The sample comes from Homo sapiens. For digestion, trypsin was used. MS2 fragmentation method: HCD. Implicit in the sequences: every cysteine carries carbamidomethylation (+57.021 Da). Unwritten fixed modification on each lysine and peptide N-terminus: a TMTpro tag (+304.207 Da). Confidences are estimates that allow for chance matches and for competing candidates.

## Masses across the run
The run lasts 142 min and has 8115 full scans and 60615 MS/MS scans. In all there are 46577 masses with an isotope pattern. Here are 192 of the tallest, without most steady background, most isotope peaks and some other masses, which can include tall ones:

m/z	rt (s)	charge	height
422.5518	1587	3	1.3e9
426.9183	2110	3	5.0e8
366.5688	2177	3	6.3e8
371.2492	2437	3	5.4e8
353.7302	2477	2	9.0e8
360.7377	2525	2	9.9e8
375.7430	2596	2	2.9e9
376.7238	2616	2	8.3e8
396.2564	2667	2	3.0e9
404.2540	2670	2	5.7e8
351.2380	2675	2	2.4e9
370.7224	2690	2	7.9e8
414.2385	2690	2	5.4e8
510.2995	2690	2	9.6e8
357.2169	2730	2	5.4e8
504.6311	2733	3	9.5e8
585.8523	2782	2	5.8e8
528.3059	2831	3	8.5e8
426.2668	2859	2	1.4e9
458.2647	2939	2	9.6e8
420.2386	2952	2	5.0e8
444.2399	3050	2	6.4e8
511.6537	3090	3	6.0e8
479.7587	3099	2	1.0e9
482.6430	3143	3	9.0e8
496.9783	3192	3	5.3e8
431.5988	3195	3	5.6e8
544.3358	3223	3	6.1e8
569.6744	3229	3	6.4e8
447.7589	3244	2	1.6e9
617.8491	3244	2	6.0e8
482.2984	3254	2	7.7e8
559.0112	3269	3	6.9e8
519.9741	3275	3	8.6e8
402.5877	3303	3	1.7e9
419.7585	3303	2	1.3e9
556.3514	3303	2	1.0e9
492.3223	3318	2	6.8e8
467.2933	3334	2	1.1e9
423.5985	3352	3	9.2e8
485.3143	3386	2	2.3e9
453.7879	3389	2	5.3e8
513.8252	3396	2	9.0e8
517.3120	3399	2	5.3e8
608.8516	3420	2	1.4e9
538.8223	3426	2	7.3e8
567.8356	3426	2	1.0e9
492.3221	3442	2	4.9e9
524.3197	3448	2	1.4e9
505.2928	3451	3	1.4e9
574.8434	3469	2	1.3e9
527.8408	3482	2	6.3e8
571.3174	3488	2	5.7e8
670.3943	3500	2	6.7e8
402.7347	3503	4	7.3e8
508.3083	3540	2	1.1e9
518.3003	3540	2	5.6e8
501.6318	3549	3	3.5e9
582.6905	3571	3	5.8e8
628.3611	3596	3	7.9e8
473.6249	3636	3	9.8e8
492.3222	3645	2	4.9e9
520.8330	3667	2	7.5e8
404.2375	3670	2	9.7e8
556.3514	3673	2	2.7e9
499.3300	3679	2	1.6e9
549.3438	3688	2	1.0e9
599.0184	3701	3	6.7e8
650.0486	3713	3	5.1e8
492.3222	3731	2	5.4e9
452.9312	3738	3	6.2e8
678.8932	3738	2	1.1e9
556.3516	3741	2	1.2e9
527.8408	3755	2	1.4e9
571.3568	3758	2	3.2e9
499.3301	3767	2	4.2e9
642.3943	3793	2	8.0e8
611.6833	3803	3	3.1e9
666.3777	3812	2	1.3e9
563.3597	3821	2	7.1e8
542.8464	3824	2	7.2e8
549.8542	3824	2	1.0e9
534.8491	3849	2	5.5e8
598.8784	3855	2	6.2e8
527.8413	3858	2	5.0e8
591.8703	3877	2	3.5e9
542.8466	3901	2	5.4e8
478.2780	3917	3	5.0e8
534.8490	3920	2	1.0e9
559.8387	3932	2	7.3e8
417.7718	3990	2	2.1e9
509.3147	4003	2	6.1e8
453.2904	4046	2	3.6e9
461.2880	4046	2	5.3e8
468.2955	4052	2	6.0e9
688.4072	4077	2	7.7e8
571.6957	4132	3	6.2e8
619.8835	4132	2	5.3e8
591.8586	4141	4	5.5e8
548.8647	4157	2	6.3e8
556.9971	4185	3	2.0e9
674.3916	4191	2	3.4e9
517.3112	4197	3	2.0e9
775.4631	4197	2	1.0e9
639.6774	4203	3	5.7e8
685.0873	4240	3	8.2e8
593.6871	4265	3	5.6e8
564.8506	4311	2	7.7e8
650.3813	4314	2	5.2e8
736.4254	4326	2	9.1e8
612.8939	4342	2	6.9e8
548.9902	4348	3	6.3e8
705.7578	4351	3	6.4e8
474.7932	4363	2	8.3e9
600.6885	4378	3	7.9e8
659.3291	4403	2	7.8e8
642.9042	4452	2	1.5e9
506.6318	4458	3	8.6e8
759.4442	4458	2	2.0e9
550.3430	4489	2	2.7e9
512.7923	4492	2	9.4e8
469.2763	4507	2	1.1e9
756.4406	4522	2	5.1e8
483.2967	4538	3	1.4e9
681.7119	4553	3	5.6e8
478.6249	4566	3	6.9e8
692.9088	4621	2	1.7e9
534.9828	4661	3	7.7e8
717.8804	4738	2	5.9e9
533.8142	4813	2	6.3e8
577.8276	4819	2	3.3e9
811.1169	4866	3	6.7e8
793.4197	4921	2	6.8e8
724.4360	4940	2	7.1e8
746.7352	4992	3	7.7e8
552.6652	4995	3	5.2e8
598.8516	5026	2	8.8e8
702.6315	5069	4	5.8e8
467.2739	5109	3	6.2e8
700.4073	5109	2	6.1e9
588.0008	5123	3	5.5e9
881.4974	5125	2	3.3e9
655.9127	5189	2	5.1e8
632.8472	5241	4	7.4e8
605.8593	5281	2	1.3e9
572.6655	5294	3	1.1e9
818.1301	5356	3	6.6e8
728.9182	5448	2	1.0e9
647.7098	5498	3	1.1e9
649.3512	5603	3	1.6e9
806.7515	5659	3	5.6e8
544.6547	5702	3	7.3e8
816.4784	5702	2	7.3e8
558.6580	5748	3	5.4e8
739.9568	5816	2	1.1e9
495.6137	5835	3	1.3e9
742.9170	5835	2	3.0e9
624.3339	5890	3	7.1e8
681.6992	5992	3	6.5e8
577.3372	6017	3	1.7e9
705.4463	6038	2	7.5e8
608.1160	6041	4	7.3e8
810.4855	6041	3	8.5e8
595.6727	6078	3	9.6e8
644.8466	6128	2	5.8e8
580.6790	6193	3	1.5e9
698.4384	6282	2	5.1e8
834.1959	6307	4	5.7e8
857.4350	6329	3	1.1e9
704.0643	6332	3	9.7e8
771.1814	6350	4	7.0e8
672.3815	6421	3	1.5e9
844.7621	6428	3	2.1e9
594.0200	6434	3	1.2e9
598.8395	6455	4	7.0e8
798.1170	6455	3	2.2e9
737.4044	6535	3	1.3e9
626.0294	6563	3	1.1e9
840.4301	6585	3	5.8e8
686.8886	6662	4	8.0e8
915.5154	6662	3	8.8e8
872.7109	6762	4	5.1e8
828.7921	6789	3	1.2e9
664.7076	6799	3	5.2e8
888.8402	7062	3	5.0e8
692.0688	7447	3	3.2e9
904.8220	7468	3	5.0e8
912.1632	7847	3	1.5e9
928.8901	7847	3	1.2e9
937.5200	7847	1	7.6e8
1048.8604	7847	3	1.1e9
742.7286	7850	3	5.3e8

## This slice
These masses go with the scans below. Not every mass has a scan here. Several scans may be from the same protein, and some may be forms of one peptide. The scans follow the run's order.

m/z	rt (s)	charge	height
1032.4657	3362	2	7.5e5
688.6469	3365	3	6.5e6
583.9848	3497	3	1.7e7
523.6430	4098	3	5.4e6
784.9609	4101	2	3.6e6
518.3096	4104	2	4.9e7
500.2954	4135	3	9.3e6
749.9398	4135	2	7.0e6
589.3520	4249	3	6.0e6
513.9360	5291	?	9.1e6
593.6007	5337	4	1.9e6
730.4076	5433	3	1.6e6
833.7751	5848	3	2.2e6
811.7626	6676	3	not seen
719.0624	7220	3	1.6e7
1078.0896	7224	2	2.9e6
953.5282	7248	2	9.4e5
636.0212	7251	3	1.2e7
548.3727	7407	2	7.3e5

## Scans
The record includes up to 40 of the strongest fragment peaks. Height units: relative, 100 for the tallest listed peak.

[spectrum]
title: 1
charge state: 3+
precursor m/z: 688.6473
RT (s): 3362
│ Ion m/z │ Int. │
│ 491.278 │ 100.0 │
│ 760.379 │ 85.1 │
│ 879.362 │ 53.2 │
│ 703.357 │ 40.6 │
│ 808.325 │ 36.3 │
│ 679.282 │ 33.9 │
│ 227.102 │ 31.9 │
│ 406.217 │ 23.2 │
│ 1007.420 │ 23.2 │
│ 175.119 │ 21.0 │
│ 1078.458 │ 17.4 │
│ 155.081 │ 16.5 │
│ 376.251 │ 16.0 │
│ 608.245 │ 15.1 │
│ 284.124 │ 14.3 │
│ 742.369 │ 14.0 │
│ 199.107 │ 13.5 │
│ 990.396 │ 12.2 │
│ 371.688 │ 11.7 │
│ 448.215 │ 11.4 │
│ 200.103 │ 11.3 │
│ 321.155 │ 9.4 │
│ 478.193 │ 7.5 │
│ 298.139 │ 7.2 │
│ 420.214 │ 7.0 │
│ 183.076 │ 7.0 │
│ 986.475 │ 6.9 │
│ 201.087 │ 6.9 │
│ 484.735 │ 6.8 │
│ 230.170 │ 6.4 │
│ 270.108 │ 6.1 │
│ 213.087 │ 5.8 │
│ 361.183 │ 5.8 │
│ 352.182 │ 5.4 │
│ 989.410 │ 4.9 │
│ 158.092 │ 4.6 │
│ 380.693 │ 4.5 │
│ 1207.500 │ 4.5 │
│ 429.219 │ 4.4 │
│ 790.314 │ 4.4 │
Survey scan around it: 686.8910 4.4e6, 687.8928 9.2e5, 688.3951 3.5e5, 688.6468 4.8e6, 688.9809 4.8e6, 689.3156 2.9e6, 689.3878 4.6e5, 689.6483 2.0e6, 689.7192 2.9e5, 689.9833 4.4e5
Assignments: y(1) +R (175.119), y(3) +GE (361.183), y(4) +S (448.215), y(5) +C (608.245), y(6) +A (679.282), y(7) +E (808.325), y(8) +A (879.362), y(9) +Q (1007.420), y(10) +A (1078.458), y(11) +E (1207.500), b(1) +A (376.251), b(2) +D (491.278), b(4) +PD (703.357), b(5) +G (760.379), b(7) +PE (986.475), y(1)-NH3 (158.092), y(7)-H2O (790.314), y(9)-H2O (989.410), y(9)-NH3 (990.396), b(5)-H2O (742.369), int. GP (155.081), int. EA-H2O (183.076), int. PE-CO (199.107), int. AQ (200.103), int. EA (201.087), int. DP (213.087), int. PE (227.102), int. PDG (270.108), int. GPE (284.124), int. PEA (298.139)
Sequence: ADPDGPEAQAEACSGER [99%]
Protein: H/ACA ribonucleoprotein complex subunit 2 (NHP2, Q9NX24)

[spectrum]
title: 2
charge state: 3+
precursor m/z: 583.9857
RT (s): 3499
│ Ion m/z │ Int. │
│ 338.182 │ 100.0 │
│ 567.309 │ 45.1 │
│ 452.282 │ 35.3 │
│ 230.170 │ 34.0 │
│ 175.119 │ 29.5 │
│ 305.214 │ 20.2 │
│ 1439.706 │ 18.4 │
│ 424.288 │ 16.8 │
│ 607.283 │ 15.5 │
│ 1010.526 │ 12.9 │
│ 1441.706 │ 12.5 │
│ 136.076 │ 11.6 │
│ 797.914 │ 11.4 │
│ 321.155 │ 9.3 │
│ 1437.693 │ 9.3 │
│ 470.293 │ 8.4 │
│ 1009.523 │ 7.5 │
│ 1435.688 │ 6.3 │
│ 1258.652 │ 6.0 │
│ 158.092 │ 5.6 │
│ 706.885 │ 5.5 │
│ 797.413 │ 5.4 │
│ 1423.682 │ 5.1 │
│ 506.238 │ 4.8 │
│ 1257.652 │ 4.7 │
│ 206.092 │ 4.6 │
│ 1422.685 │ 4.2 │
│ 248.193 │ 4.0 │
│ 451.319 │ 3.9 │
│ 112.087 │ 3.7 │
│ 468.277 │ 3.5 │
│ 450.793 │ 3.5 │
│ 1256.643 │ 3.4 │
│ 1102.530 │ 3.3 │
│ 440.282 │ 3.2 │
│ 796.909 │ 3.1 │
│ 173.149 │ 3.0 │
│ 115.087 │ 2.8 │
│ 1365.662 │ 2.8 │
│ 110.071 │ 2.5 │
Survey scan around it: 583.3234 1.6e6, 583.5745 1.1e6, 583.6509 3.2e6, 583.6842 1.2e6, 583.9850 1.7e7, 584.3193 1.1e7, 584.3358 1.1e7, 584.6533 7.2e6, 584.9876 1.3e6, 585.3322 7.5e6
Assignments: y(1) +R (175.119), y(2) +Y (338.182), y(5) +GPD (607.283), b(1) +Y (468.277), b(2) 2+ +K (450.793), b(7) 2+ (706.885), y(1)-NH3 (158.092), y(2)-NH3 (321.155), a(1) (440.282), immonium R-NH3 (112.087), immonium Y (136.076), tag ion (305.214)
Sequence: YKNEGPDYR [99%]
Protein: Pleckstrin homology domain-containing family A member 5 (PLEKHA5, Q9HAU0)

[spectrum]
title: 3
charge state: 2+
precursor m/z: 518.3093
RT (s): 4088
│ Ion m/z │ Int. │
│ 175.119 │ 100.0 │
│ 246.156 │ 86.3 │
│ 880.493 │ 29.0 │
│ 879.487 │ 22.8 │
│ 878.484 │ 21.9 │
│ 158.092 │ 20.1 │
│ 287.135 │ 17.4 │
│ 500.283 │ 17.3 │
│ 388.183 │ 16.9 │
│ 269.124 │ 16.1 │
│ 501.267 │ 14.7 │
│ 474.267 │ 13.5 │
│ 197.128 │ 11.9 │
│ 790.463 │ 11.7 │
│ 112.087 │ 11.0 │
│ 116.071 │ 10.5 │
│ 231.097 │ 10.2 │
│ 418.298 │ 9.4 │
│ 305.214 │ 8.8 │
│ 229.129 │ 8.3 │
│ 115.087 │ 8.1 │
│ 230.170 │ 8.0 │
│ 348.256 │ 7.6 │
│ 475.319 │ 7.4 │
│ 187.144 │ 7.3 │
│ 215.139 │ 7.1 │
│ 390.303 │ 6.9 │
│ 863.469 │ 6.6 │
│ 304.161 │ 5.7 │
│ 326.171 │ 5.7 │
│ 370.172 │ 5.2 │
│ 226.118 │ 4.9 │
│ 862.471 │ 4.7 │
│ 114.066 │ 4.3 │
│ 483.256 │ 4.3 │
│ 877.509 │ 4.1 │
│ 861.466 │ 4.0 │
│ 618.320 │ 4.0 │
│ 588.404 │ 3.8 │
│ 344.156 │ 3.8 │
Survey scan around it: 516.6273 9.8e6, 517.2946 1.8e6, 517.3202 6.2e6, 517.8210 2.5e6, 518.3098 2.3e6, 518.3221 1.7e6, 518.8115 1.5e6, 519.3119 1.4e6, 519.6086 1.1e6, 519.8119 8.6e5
Assignments: y(1) +R (175.119), y(2) +A (246.156), y(6) (618.320), b(1) +I (418.298), b(2) +G (475.319), b(3) +L (588.404), b(5) +SD (790.463), y(1)-NH3 (158.092), y(2)-NH3 (229.129), y(3)-NH3 (344.156), a(1) (390.303), immonium R-NH3 (112.087), tag ion (305.214)
Sequence: IGLSDAR [95%]
Protein: Polymerase delta-interacting protein 3 (POLDIP3, Q9BY77)

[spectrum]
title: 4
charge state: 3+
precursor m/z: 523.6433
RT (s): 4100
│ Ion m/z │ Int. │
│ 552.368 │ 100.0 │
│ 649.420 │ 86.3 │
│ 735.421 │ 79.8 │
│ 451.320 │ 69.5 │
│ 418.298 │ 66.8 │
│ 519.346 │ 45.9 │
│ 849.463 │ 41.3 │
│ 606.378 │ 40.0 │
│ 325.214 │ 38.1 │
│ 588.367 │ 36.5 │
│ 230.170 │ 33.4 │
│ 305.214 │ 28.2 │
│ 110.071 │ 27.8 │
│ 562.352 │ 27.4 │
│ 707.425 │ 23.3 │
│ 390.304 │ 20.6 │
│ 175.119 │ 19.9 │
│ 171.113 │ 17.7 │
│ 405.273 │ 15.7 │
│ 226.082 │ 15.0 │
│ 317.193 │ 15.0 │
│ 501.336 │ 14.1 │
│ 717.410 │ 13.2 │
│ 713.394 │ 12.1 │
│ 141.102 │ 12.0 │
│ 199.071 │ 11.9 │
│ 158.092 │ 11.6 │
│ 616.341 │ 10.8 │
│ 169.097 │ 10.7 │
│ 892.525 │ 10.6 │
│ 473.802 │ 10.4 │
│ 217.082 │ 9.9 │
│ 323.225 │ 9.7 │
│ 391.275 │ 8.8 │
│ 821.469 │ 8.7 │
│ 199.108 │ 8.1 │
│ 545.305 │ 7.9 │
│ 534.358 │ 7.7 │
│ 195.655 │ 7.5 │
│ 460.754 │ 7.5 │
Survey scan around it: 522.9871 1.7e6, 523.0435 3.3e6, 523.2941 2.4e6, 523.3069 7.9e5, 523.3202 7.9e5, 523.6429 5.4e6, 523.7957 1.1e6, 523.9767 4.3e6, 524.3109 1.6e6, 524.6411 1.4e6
Assignments: y(1) +K (451.320), y(2) +T (552.368), y(3) +P (649.420), y(3) 2+ (325.214), b(1) +I (418.298), b(2) +T (519.346), b(3) +S (606.378), b(4) +E (735.421), b(5) +N (849.463), y(2)-H2O (534.358), b(2)-H2O (501.336), b(3)-H2O (588.367), b(4)-H2O (717.410), a(1) (390.304), a(4) (707.425), a(5) (821.469), int. AP-CO (141.102), int. AP (169.097), int. PT-CO (171.113), int. SE-H2O (199.071), int. PT (199.108), int. SE (217.082), tag ion (305.214)
Sequence: ITSENAPTK [99%]
Protein: Pleckstrin homology domain-containing family A member 5 (PLEKHA5, Q9HAU0)

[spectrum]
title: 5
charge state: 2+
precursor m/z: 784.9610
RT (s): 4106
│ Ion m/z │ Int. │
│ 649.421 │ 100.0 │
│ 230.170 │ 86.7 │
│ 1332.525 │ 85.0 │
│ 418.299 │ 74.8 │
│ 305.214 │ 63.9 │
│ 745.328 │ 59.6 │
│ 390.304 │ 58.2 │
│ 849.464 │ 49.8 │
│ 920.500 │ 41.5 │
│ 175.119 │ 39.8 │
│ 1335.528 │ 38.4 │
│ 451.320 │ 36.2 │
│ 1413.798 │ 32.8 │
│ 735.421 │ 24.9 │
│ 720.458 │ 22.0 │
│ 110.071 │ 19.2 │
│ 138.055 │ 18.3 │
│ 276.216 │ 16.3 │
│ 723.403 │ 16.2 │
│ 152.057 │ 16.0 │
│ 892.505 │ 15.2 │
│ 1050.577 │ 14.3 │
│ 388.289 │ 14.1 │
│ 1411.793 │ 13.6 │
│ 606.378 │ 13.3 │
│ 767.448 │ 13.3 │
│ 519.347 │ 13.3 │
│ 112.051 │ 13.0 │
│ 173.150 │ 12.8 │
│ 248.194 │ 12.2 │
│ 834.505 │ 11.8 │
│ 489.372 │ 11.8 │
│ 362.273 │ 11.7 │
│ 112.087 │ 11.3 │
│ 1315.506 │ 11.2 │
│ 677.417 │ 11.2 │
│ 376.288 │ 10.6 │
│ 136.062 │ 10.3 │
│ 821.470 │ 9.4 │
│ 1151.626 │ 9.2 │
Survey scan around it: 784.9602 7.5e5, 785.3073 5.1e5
Same neutral mass as scan 4, at another charge and at about the same time. Recurring here: that scan's b(1), b(2), b(3), b(4), b(5), y(1) and y(3).
Assignments: y(1) +K (451.320), y(3) +PT (649.421), y(4) +A (720.458), y(5) +N (834.505), y(7) +SE (1050.577), y(8) +T (1151.626), b(1) +I (418.299), b(2) +T (519.347), b(3) +S (606.378), b(4) +E (735.421), b(5) +N (849.464), b(6) +A (920.500), a(1) (390.304), a(5) (821.470), a(6) (892.505), tag ion (305.214)
Sequence: ITSENAPTK [99%]
Protein: Pleckstrin homology domain-containing family A member 5 (PLEKHA5, Q9HAU0)

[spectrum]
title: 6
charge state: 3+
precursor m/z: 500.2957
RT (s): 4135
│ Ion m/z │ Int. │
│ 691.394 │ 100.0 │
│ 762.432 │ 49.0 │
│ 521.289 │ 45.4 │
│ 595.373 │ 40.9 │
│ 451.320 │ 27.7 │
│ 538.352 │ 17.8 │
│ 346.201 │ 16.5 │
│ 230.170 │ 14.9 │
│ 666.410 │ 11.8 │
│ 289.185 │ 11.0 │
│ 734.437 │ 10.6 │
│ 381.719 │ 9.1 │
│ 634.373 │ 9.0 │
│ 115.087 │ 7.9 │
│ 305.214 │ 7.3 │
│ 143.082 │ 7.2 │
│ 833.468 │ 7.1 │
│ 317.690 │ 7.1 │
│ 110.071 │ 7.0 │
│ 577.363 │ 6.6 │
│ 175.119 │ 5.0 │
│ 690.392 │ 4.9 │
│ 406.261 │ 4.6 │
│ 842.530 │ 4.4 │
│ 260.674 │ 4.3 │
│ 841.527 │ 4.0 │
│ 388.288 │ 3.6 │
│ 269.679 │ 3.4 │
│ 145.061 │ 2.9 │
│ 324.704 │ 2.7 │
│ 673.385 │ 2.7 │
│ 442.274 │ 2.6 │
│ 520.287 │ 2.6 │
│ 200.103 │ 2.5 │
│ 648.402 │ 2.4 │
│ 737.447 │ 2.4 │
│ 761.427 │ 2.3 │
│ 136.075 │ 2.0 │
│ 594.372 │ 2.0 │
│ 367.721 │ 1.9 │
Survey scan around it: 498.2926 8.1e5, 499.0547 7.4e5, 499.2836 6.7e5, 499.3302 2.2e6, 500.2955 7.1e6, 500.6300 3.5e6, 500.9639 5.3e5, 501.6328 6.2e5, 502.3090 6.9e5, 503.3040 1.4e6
Assignments: y(1) +K (451.320), y(2) +S (538.352), y(2) 2+ (269.679), y(3) +G (595.373), y(4) +A (666.410), y(5) +A (737.447), b(1) +T (406.261), b(2) +D (521.289), b(3) +L (634.373), b(4) +G (691.394), b(5) +A (762.432), b(6) +A (833.468), y(2)-H2O 2+ (260.674), y(3)-H2O (577.363), y(3)-H2O 2+ (289.185), y(4)-H2O (648.402), y(4)-H2O 2+ (324.704), b(4)-H2O (673.385), a(5) (734.437), int. AA-CO (115.087), int. AA (143.082), int. GS (145.061), int. GAA (200.103), tag ion (305.214)
Sequence: TDLGAAAGSK [99%]
Protein: H/ACA ribonucleoprotein complex subunit 2 (NHP2, Q9NX24)

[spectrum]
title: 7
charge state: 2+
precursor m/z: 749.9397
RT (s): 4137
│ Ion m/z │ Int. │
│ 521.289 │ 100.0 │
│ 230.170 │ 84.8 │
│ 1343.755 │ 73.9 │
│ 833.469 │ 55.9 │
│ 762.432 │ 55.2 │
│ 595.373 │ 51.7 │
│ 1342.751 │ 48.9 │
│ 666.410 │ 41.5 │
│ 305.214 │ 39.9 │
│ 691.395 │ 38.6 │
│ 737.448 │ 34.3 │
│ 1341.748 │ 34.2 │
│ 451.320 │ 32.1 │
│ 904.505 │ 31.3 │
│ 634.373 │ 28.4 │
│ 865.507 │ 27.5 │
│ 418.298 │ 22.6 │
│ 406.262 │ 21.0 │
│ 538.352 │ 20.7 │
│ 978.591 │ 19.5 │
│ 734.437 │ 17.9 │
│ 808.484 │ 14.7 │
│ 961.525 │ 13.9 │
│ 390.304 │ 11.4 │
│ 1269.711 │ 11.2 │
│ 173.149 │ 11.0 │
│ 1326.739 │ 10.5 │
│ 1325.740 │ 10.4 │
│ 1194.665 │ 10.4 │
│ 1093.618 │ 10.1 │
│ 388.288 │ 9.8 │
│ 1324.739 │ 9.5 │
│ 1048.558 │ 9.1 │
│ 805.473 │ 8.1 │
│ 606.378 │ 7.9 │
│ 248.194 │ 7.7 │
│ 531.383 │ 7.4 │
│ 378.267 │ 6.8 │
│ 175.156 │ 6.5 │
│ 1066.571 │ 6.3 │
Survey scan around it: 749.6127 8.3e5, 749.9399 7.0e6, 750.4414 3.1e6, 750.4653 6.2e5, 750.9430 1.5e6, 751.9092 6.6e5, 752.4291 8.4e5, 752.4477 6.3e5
Same neutral mass as scan 6, at another charge and at about the same time. Shared peaks include scan 6's b(4), b(5), b(6), y(1), y(2), y(3), y(4) and y(5).
Assignments: y(1) +K (451.320), y(2) +S (538.352), y(3) +G (595.373), y(4) +A (666.410), y(5) +A (737.448), y(6) +A (808.484), y(7) +G (865.507), y(8) +L (978.591), y(9) +D (1093.618), b(1) +T (406.262), b(2) +D (521.289), b(3) +L (634.373), b(4) +G (691.395), b(5) +A (762.432), b(6) +A (833.469), b(7) +A (904.505), b(8) +G (961.525), b(9) +S (1048.558), a(1) (378.267), a(3) (606.378), a(5) (734.437), a(6) (805.473), tag ion (305.214)
Sequence: TDLGAAAGSK [99%]
Protein: H/ACA ribonucleoprotein complex subunit 2 (NHP2, Q9NX24)

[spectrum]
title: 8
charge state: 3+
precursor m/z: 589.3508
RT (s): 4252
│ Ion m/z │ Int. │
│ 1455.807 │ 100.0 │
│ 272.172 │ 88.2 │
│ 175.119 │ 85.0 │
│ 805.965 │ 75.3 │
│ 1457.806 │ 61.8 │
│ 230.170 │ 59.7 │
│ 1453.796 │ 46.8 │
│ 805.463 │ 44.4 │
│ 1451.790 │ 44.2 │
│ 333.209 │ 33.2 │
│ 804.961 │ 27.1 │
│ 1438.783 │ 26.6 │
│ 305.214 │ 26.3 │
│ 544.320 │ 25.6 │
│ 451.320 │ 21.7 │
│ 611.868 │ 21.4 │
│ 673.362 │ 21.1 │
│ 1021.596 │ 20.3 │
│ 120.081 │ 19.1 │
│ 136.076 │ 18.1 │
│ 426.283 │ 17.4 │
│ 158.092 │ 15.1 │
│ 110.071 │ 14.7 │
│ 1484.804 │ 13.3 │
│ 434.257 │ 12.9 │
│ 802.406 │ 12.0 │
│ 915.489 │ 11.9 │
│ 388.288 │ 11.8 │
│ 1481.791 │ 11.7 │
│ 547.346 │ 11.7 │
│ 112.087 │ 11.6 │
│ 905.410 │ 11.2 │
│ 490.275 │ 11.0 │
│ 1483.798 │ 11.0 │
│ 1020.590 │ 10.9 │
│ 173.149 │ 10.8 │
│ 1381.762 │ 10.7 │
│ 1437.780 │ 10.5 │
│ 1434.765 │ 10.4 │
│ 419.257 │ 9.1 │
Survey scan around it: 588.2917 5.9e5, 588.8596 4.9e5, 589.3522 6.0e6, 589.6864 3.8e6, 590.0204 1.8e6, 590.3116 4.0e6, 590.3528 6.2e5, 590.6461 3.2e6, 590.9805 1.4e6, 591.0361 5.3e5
Assignments: y(1) +R (175.119), y(4) +LQQ (544.320), y(5) +E (673.362), y(6) +E (802.406), y(7) +I (915.489), b(1) +N (419.257), b(2) 2+ +K (426.283), b(4) 2+ +IE (547.346), b(5) 2+ +E (611.868), y(1)-NH3 (158.092), immonium R-NH3 (112.087), tag ion (305.214)
Sequence: NKIEELQQR [99%]
Protein: GRIP1-associated protein 1 (GRIPAP1, Q4V328)

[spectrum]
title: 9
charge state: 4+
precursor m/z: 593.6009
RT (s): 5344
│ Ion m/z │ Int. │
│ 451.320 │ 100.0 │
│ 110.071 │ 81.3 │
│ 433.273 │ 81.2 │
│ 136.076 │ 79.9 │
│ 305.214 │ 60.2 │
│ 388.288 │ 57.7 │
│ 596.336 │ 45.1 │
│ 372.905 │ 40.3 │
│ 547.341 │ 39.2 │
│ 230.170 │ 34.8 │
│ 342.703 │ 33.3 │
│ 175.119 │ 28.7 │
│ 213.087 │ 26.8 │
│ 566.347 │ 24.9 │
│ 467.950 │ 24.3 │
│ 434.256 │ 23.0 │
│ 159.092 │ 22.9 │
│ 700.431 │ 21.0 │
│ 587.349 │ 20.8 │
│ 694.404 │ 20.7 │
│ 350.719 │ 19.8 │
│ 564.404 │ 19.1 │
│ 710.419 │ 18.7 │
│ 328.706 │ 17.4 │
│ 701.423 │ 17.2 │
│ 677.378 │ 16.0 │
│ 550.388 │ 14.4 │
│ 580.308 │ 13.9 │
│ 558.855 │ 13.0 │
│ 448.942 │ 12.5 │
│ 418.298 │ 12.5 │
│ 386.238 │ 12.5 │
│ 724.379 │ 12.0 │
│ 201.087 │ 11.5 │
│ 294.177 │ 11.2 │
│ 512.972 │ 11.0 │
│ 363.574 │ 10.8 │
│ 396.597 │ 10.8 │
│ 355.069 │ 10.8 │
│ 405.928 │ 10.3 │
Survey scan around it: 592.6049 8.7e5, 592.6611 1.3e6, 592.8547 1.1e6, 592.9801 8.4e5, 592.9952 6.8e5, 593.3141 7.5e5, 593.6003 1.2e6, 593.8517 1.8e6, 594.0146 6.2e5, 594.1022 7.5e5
Assignments: y(1) +K (451.320), y(2) +D (566.347), y(3) +Q (694.404), b(1) +E (434.256), b(2) +L (547.341), b(3) 2+ +H (342.703), b(4) 2+ +K (558.855), b(4) 3+ (372.905), b(5) 3+ +V (405.928), b(6) 3+ +E (448.942), b(7) 2+ +G (701.423), b(7) 3+ (467.950), y(3)-NH3 (677.378), immonium H (110.071), immonium Y (136.076), tag ion (305.214)
Sequence: ELHKVEGYIQDK [99%]
Protein: Oxysterol-binding protein-related protein 1 (OSBPL1A, Q9BXW6)

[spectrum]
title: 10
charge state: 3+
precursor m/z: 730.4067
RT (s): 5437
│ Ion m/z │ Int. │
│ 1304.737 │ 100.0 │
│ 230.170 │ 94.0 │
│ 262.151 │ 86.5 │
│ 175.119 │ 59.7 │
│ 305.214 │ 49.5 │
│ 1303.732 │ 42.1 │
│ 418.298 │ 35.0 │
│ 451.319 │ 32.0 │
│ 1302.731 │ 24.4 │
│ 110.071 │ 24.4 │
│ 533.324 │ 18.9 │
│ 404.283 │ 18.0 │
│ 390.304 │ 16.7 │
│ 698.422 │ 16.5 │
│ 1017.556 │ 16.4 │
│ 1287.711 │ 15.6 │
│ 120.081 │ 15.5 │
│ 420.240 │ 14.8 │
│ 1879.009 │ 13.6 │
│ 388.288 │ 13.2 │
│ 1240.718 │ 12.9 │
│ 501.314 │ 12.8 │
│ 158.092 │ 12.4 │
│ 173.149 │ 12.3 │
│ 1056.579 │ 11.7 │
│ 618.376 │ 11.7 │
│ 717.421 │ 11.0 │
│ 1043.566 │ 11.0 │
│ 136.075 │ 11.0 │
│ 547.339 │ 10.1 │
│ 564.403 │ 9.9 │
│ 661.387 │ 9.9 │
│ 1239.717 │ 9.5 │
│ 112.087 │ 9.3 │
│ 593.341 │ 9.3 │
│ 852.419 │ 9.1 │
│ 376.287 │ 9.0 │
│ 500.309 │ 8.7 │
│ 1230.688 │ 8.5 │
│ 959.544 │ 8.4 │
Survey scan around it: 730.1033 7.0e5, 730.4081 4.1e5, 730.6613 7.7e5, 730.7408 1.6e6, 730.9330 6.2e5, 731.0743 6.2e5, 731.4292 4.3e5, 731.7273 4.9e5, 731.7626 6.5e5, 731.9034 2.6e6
Assignments: y(1) +R (175.119), y(2) +S (262.151), y(7) (852.419), b(1) +L (418.298), y(1)-NH3 (158.092), a(1) (390.304), immonium R-NH3 (112.087), immonium F (120.081), tag ion (305.214)
Sequence: LQTEKETLFNDSR [90%]
Protein: GRIP1-associated protein 1 (GRIPAP1, Q4V328)

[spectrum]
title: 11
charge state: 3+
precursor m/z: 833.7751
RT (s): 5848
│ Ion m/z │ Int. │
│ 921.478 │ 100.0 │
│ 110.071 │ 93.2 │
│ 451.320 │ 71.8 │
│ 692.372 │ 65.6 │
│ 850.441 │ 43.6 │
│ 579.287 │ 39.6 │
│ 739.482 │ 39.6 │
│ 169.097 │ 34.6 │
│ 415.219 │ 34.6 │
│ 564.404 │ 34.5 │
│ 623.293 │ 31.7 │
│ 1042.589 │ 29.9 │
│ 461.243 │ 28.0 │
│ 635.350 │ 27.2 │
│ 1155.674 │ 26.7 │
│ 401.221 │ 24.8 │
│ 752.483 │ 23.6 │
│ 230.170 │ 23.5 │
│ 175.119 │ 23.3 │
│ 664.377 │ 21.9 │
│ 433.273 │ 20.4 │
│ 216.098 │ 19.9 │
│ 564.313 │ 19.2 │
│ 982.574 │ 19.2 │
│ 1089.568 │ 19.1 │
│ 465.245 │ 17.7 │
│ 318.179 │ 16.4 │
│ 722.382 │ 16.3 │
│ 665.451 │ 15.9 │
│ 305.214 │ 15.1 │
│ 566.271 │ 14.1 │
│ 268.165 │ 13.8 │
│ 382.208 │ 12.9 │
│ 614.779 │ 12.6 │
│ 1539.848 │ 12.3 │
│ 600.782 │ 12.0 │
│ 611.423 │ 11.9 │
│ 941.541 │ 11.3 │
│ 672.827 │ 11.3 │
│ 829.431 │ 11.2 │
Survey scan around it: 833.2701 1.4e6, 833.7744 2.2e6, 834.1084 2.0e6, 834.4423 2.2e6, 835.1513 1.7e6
Assignments: y(1) +R (175.119), y(5) (611.423), y(6) +Q (739.482), y(8) +SD (941.541), y(9) +T (1042.589), y(10) +I (1155.674), y(14) (1539.848), b(1) +C (465.245), b(2) +N (579.287), b(3) +L (692.372), b(4) +H (829.431), b(4) 2+ (415.219), b(7) 2+ +MNG (566.271), b(8) 2+ +N (623.293), b(9) 2+ +V (672.827), b(8)-NH3 2+ (614.779), a(3) (664.377), immonium H (110.071), tag ion (305.214)
Sequence: CNLHMNGNVITSDQPILLR [99%]
Protein: Polymerase delta-interacting protein 3 (POLDIP3, Q9BY77)
Likely interfering peptide: QMASQAPAVNTLTESTLK, 3+, precursor 833.46. Ions: y(1) (451.320), b(2) (564.313), y(2) (564.404), b(3) (635.350), y(3) (665.451), b(4) (722.382), y(4) (752.483), b(5) (850.441), b(6) (921.478), y(6) (982.574), b(8) (1089.568)

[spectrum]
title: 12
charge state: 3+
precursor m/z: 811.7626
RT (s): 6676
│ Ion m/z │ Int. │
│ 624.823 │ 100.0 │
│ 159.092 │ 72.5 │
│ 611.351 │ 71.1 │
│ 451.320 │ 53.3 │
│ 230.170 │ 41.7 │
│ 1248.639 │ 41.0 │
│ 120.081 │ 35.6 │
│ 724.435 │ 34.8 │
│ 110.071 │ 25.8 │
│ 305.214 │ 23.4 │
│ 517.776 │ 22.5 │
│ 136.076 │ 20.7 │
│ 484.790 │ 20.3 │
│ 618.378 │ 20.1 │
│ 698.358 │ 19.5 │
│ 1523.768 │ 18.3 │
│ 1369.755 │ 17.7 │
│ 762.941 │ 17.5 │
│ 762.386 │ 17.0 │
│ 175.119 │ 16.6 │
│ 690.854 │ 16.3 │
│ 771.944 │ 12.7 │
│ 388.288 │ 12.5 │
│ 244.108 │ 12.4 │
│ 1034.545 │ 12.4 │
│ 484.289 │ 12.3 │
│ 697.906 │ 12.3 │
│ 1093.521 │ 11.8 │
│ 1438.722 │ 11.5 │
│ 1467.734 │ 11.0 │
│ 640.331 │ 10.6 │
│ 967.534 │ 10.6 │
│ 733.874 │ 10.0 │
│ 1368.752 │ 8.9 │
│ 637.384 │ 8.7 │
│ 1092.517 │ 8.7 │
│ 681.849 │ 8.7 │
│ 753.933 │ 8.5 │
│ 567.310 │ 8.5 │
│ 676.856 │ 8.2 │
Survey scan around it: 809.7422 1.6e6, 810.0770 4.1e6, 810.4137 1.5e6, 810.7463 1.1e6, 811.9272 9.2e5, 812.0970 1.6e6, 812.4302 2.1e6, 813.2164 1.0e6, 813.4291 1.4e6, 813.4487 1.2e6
Assignments: y(1) +K (451.320), y(2) +C (611.351), y(3) +L (724.435), y(5) +GW (967.534), b(6) (1034.545), b(6) 2+ (517.776), b(7) 2+ +V (567.310), b(8) +D (1248.639), b(8) 2+ (624.823), b(9) 2+ +F (698.358), b(10) 2+ +A (733.874), b(11) +G (1523.768), b(11) 2+ (762.386), int. GW (244.108), immonium F (120.081), immonium W (159.092), tag ion (305.214)
Sequence: RSEVEEVDFAGWLCK [99%]
Protein: Dual specificity mitogen-activated protein kinase kinase 2 (MAP2K2, P36507)

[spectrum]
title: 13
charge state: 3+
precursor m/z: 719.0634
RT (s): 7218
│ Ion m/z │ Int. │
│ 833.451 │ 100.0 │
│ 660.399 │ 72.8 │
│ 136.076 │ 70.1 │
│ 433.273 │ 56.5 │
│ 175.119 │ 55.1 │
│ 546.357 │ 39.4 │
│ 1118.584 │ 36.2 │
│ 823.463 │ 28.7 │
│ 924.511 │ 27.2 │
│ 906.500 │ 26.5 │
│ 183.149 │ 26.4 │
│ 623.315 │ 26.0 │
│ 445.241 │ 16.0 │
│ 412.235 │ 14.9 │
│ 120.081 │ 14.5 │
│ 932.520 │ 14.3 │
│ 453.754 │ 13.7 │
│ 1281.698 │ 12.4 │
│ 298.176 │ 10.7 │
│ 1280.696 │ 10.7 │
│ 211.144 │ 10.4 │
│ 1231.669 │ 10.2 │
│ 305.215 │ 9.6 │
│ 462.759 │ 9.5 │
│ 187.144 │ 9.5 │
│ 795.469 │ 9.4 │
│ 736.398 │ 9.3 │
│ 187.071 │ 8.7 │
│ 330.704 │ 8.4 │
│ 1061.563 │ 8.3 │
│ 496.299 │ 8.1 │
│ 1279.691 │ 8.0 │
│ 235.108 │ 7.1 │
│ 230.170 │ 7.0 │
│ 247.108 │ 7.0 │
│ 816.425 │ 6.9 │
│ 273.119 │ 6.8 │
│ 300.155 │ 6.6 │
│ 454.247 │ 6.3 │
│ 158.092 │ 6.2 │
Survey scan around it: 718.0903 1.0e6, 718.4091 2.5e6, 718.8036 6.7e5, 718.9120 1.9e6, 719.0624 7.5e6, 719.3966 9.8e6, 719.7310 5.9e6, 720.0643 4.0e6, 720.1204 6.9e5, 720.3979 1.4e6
Assignments: y(1) +R (175.119), y(5) (623.315), y(6) +I (736.398), y(7) +P (833.451), y(8) +V (932.520), y(9) +E (1061.563), y(10) +G (1118.584), y(11) +I (1231.669), b(1) +Q (433.273), b(2) +L (546.357), b(3) +N (660.399), b(4) +Y (823.463), b(5) +T (924.511), y(1)-NH3 (158.092), y(2)-NH3 (273.119), y(7)-NH3 (816.425), b(5)-H2O (906.500), a(4) (795.469), int. PI-CO (183.149), int. GE (187.071), int. PI (211.144), int. SF (235.108), int. PIS (298.176), int. IGE (300.155), int. PISF (445.241), immonium F (120.081), immonium Y (136.076), tag ion (305.215)
Sequence: QLNYTIGEVPISFVDR [99%]
Protein: Dolichol-phosphate mannosyltransferase subunit 1 (DPM1, O60762)

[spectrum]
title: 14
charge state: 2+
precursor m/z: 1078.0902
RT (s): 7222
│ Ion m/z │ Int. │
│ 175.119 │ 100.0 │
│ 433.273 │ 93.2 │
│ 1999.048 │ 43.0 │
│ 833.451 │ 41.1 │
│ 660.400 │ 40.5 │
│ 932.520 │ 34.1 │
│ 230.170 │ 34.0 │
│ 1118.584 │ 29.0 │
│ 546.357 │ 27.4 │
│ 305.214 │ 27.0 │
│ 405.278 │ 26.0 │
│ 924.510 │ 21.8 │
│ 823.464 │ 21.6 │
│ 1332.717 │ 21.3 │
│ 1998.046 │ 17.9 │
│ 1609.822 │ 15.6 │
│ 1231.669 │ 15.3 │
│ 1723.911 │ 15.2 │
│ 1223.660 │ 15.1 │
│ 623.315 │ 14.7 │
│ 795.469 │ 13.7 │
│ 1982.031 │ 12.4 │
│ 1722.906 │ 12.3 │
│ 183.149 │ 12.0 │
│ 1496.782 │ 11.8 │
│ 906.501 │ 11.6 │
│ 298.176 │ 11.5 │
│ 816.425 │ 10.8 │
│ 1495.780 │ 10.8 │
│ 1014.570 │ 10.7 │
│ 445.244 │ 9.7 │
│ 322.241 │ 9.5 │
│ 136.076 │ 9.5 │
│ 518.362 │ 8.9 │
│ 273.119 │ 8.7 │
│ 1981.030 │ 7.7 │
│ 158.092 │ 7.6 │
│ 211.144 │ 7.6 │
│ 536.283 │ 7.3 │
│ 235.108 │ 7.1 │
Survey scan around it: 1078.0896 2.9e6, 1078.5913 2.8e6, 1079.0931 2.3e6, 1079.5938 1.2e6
The same neutral mass as scan 13, at another charge and at about the same time. The peaks in common include scan 13's b(4), b(5), y(1), y(5), y(7), y(8), y(10) and y(11).
Assignments: y(1) +R (175.119), y(4) +FVD (536.283), y(5) +S (623.315), y(7) +PI (833.451), y(8) +V (932.520), y(10) +GE (1118.584), y(11) +I (1231.669), y(12) +T (1332.717), y(13) +Y (1495.780), y(14) +N (1609.822), y(15) +L (1722.906), b(1) +Q (433.273), b(2) +L (546.357), b(3) +N (660.400), b(4) +Y (823.464), b(5) +T (924.510), b(8) +IGE (1223.660), y(1)-NH3 (158.092), y(2)-NH3 (273.119), y(7)-NH3 (816.425), b(5)-H2O (906.501), a(1) (405.278), a(2) (518.362), a(4) (795.469), int. PI-CO (183.149), int. PI (211.144), int. SF (235.108), int. PIS (298.176), int. PISF (445.244), immonium Y (136.076), tag ion (305.214), y(13) iso1 (1496.782), y(15) iso1 (1723.911)
Sequence: QLNYTIGEVPISFVDR [99%]
Protein: Dolichol-phosphate mannosyltransferase subunit 1 (DPM1, O60762)

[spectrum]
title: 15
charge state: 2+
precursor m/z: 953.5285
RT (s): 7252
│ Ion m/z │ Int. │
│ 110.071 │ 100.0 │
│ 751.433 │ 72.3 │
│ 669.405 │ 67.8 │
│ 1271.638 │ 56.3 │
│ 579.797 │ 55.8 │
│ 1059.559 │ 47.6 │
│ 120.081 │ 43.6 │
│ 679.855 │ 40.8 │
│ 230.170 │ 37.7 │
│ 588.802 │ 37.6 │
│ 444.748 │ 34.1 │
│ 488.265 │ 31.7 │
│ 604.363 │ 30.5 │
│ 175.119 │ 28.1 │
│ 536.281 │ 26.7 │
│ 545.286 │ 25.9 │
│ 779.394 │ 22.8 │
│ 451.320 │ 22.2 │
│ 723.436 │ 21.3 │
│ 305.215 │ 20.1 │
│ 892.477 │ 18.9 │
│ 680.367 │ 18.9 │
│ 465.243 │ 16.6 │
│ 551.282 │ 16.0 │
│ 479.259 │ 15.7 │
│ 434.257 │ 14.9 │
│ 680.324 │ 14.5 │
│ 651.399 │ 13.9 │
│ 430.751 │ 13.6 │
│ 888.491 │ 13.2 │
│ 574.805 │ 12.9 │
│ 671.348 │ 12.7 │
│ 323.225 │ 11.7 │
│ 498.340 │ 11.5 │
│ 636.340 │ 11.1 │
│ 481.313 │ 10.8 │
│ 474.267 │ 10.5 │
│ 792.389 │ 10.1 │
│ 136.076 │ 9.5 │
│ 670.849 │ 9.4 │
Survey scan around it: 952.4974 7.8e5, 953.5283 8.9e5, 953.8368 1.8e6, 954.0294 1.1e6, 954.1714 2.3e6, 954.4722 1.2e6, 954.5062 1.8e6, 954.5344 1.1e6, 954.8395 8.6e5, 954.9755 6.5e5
Assignments: y(1) +K (451.320), y(3) +AE (651.399), b(2) +MD (551.282), b(3) +E (680.324), b(4) +V (779.394), b(5) +L (892.477), immonium Y (136.076), tag ion (305.215)
Sequence: MDEVLYSIAEK [90%]
Protein: Thioredoxin-like protein 4A (TXNL4A, P83876)
Likely interfering peptide: ELGFHSNSISVIPDGAFDGNPLLR, 3+, precursor 953.84. Ions: y(1) (175.119), y(4) (498.340), b(3) (604.363), y(6) (669.405), b(4) (751.433), b(5) (888.491), y(10) (1059.559), y(12) (1271.638)

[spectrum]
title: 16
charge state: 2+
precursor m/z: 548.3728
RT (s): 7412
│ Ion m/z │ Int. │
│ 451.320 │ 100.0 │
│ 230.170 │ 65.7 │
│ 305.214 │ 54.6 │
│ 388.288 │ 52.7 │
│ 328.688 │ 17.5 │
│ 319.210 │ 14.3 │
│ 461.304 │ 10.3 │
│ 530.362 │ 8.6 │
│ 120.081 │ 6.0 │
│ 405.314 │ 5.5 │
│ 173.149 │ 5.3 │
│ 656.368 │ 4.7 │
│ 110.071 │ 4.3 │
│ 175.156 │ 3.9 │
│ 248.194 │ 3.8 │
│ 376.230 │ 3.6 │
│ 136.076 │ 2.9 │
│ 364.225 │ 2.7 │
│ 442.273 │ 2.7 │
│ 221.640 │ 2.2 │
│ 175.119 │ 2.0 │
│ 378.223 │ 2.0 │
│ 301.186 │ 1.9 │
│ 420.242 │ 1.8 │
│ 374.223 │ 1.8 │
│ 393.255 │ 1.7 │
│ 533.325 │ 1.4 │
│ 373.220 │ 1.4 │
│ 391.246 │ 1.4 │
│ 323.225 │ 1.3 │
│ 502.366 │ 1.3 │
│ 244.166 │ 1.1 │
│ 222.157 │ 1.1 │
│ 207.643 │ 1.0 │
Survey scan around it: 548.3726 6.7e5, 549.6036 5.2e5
Assignments: no assignments
Sequence: unknown

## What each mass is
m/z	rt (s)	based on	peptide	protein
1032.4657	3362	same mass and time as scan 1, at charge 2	ADPDGPEAQAEACSGER	NHP2
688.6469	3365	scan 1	ADPDGPEAQAEACSGER	NHP2
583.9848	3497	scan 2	YKNEGPDYR	PLEKHA5
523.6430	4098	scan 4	ITSENAPTK	PLEKHA5
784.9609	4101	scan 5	ITSENAPTK	PLEKHA5
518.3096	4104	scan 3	IGLSDAR	POLDIP3
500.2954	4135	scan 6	TDLGAAAGSK	NHP2
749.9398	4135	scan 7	TDLGAAAGSK	NHP2
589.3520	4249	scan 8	NKIEELQQR	GRIPAP1
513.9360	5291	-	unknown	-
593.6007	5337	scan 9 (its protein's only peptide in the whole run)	ELHKVEGYIQDK	OSBPL1A (rests on one peptide)
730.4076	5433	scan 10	LQTEKETLFNDSR	GRIPAP1
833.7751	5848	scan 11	CNLHMNGNVITSDQPILLR	POLDIP3
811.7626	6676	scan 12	RSEVEEVDFAGWLCK	MAP2K2
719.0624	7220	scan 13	QLNYTIGEVPISFVDR	DPM1
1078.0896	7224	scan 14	QLNYTIGEVPISFVDR	DPM1
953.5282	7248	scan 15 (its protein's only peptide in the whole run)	MDEVLYSIAEK	TXNL4A (rests on one peptide)
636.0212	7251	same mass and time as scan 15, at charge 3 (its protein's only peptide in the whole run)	MDEVLYSIAEK	TXNL4A (rests on one peptide)
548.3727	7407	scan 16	unknown	-

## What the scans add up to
- Scans 1, 6 and 7: 2 peptides of H/ACA ribonucleoprotein complex subunit 2 (NHP2, Q9NX24). These scans cover residues 6-22 and 112-121 of its 153 residues.
- Scans 2, 4 and 5: 2 peptides of Pleckstrin homology domain-containing family A member 5 (PLEKHA5, Q9HAU0). These scans cover residues 280-288 and 797-805 of its 1116 residues.
- Scans 3 and 11: 2 peptides of Polymerase delta-interacting protein 3 (POLDIP3, Q9BY77). These scans cover residues 60-66 and 346-364 of its 421 residues.
- Scans 8 and 10: 2 peptides of GRIP1-associated protein 1 (GRIPAP1, Q4V328). These scans cover residues 245-266 of its 841 residues.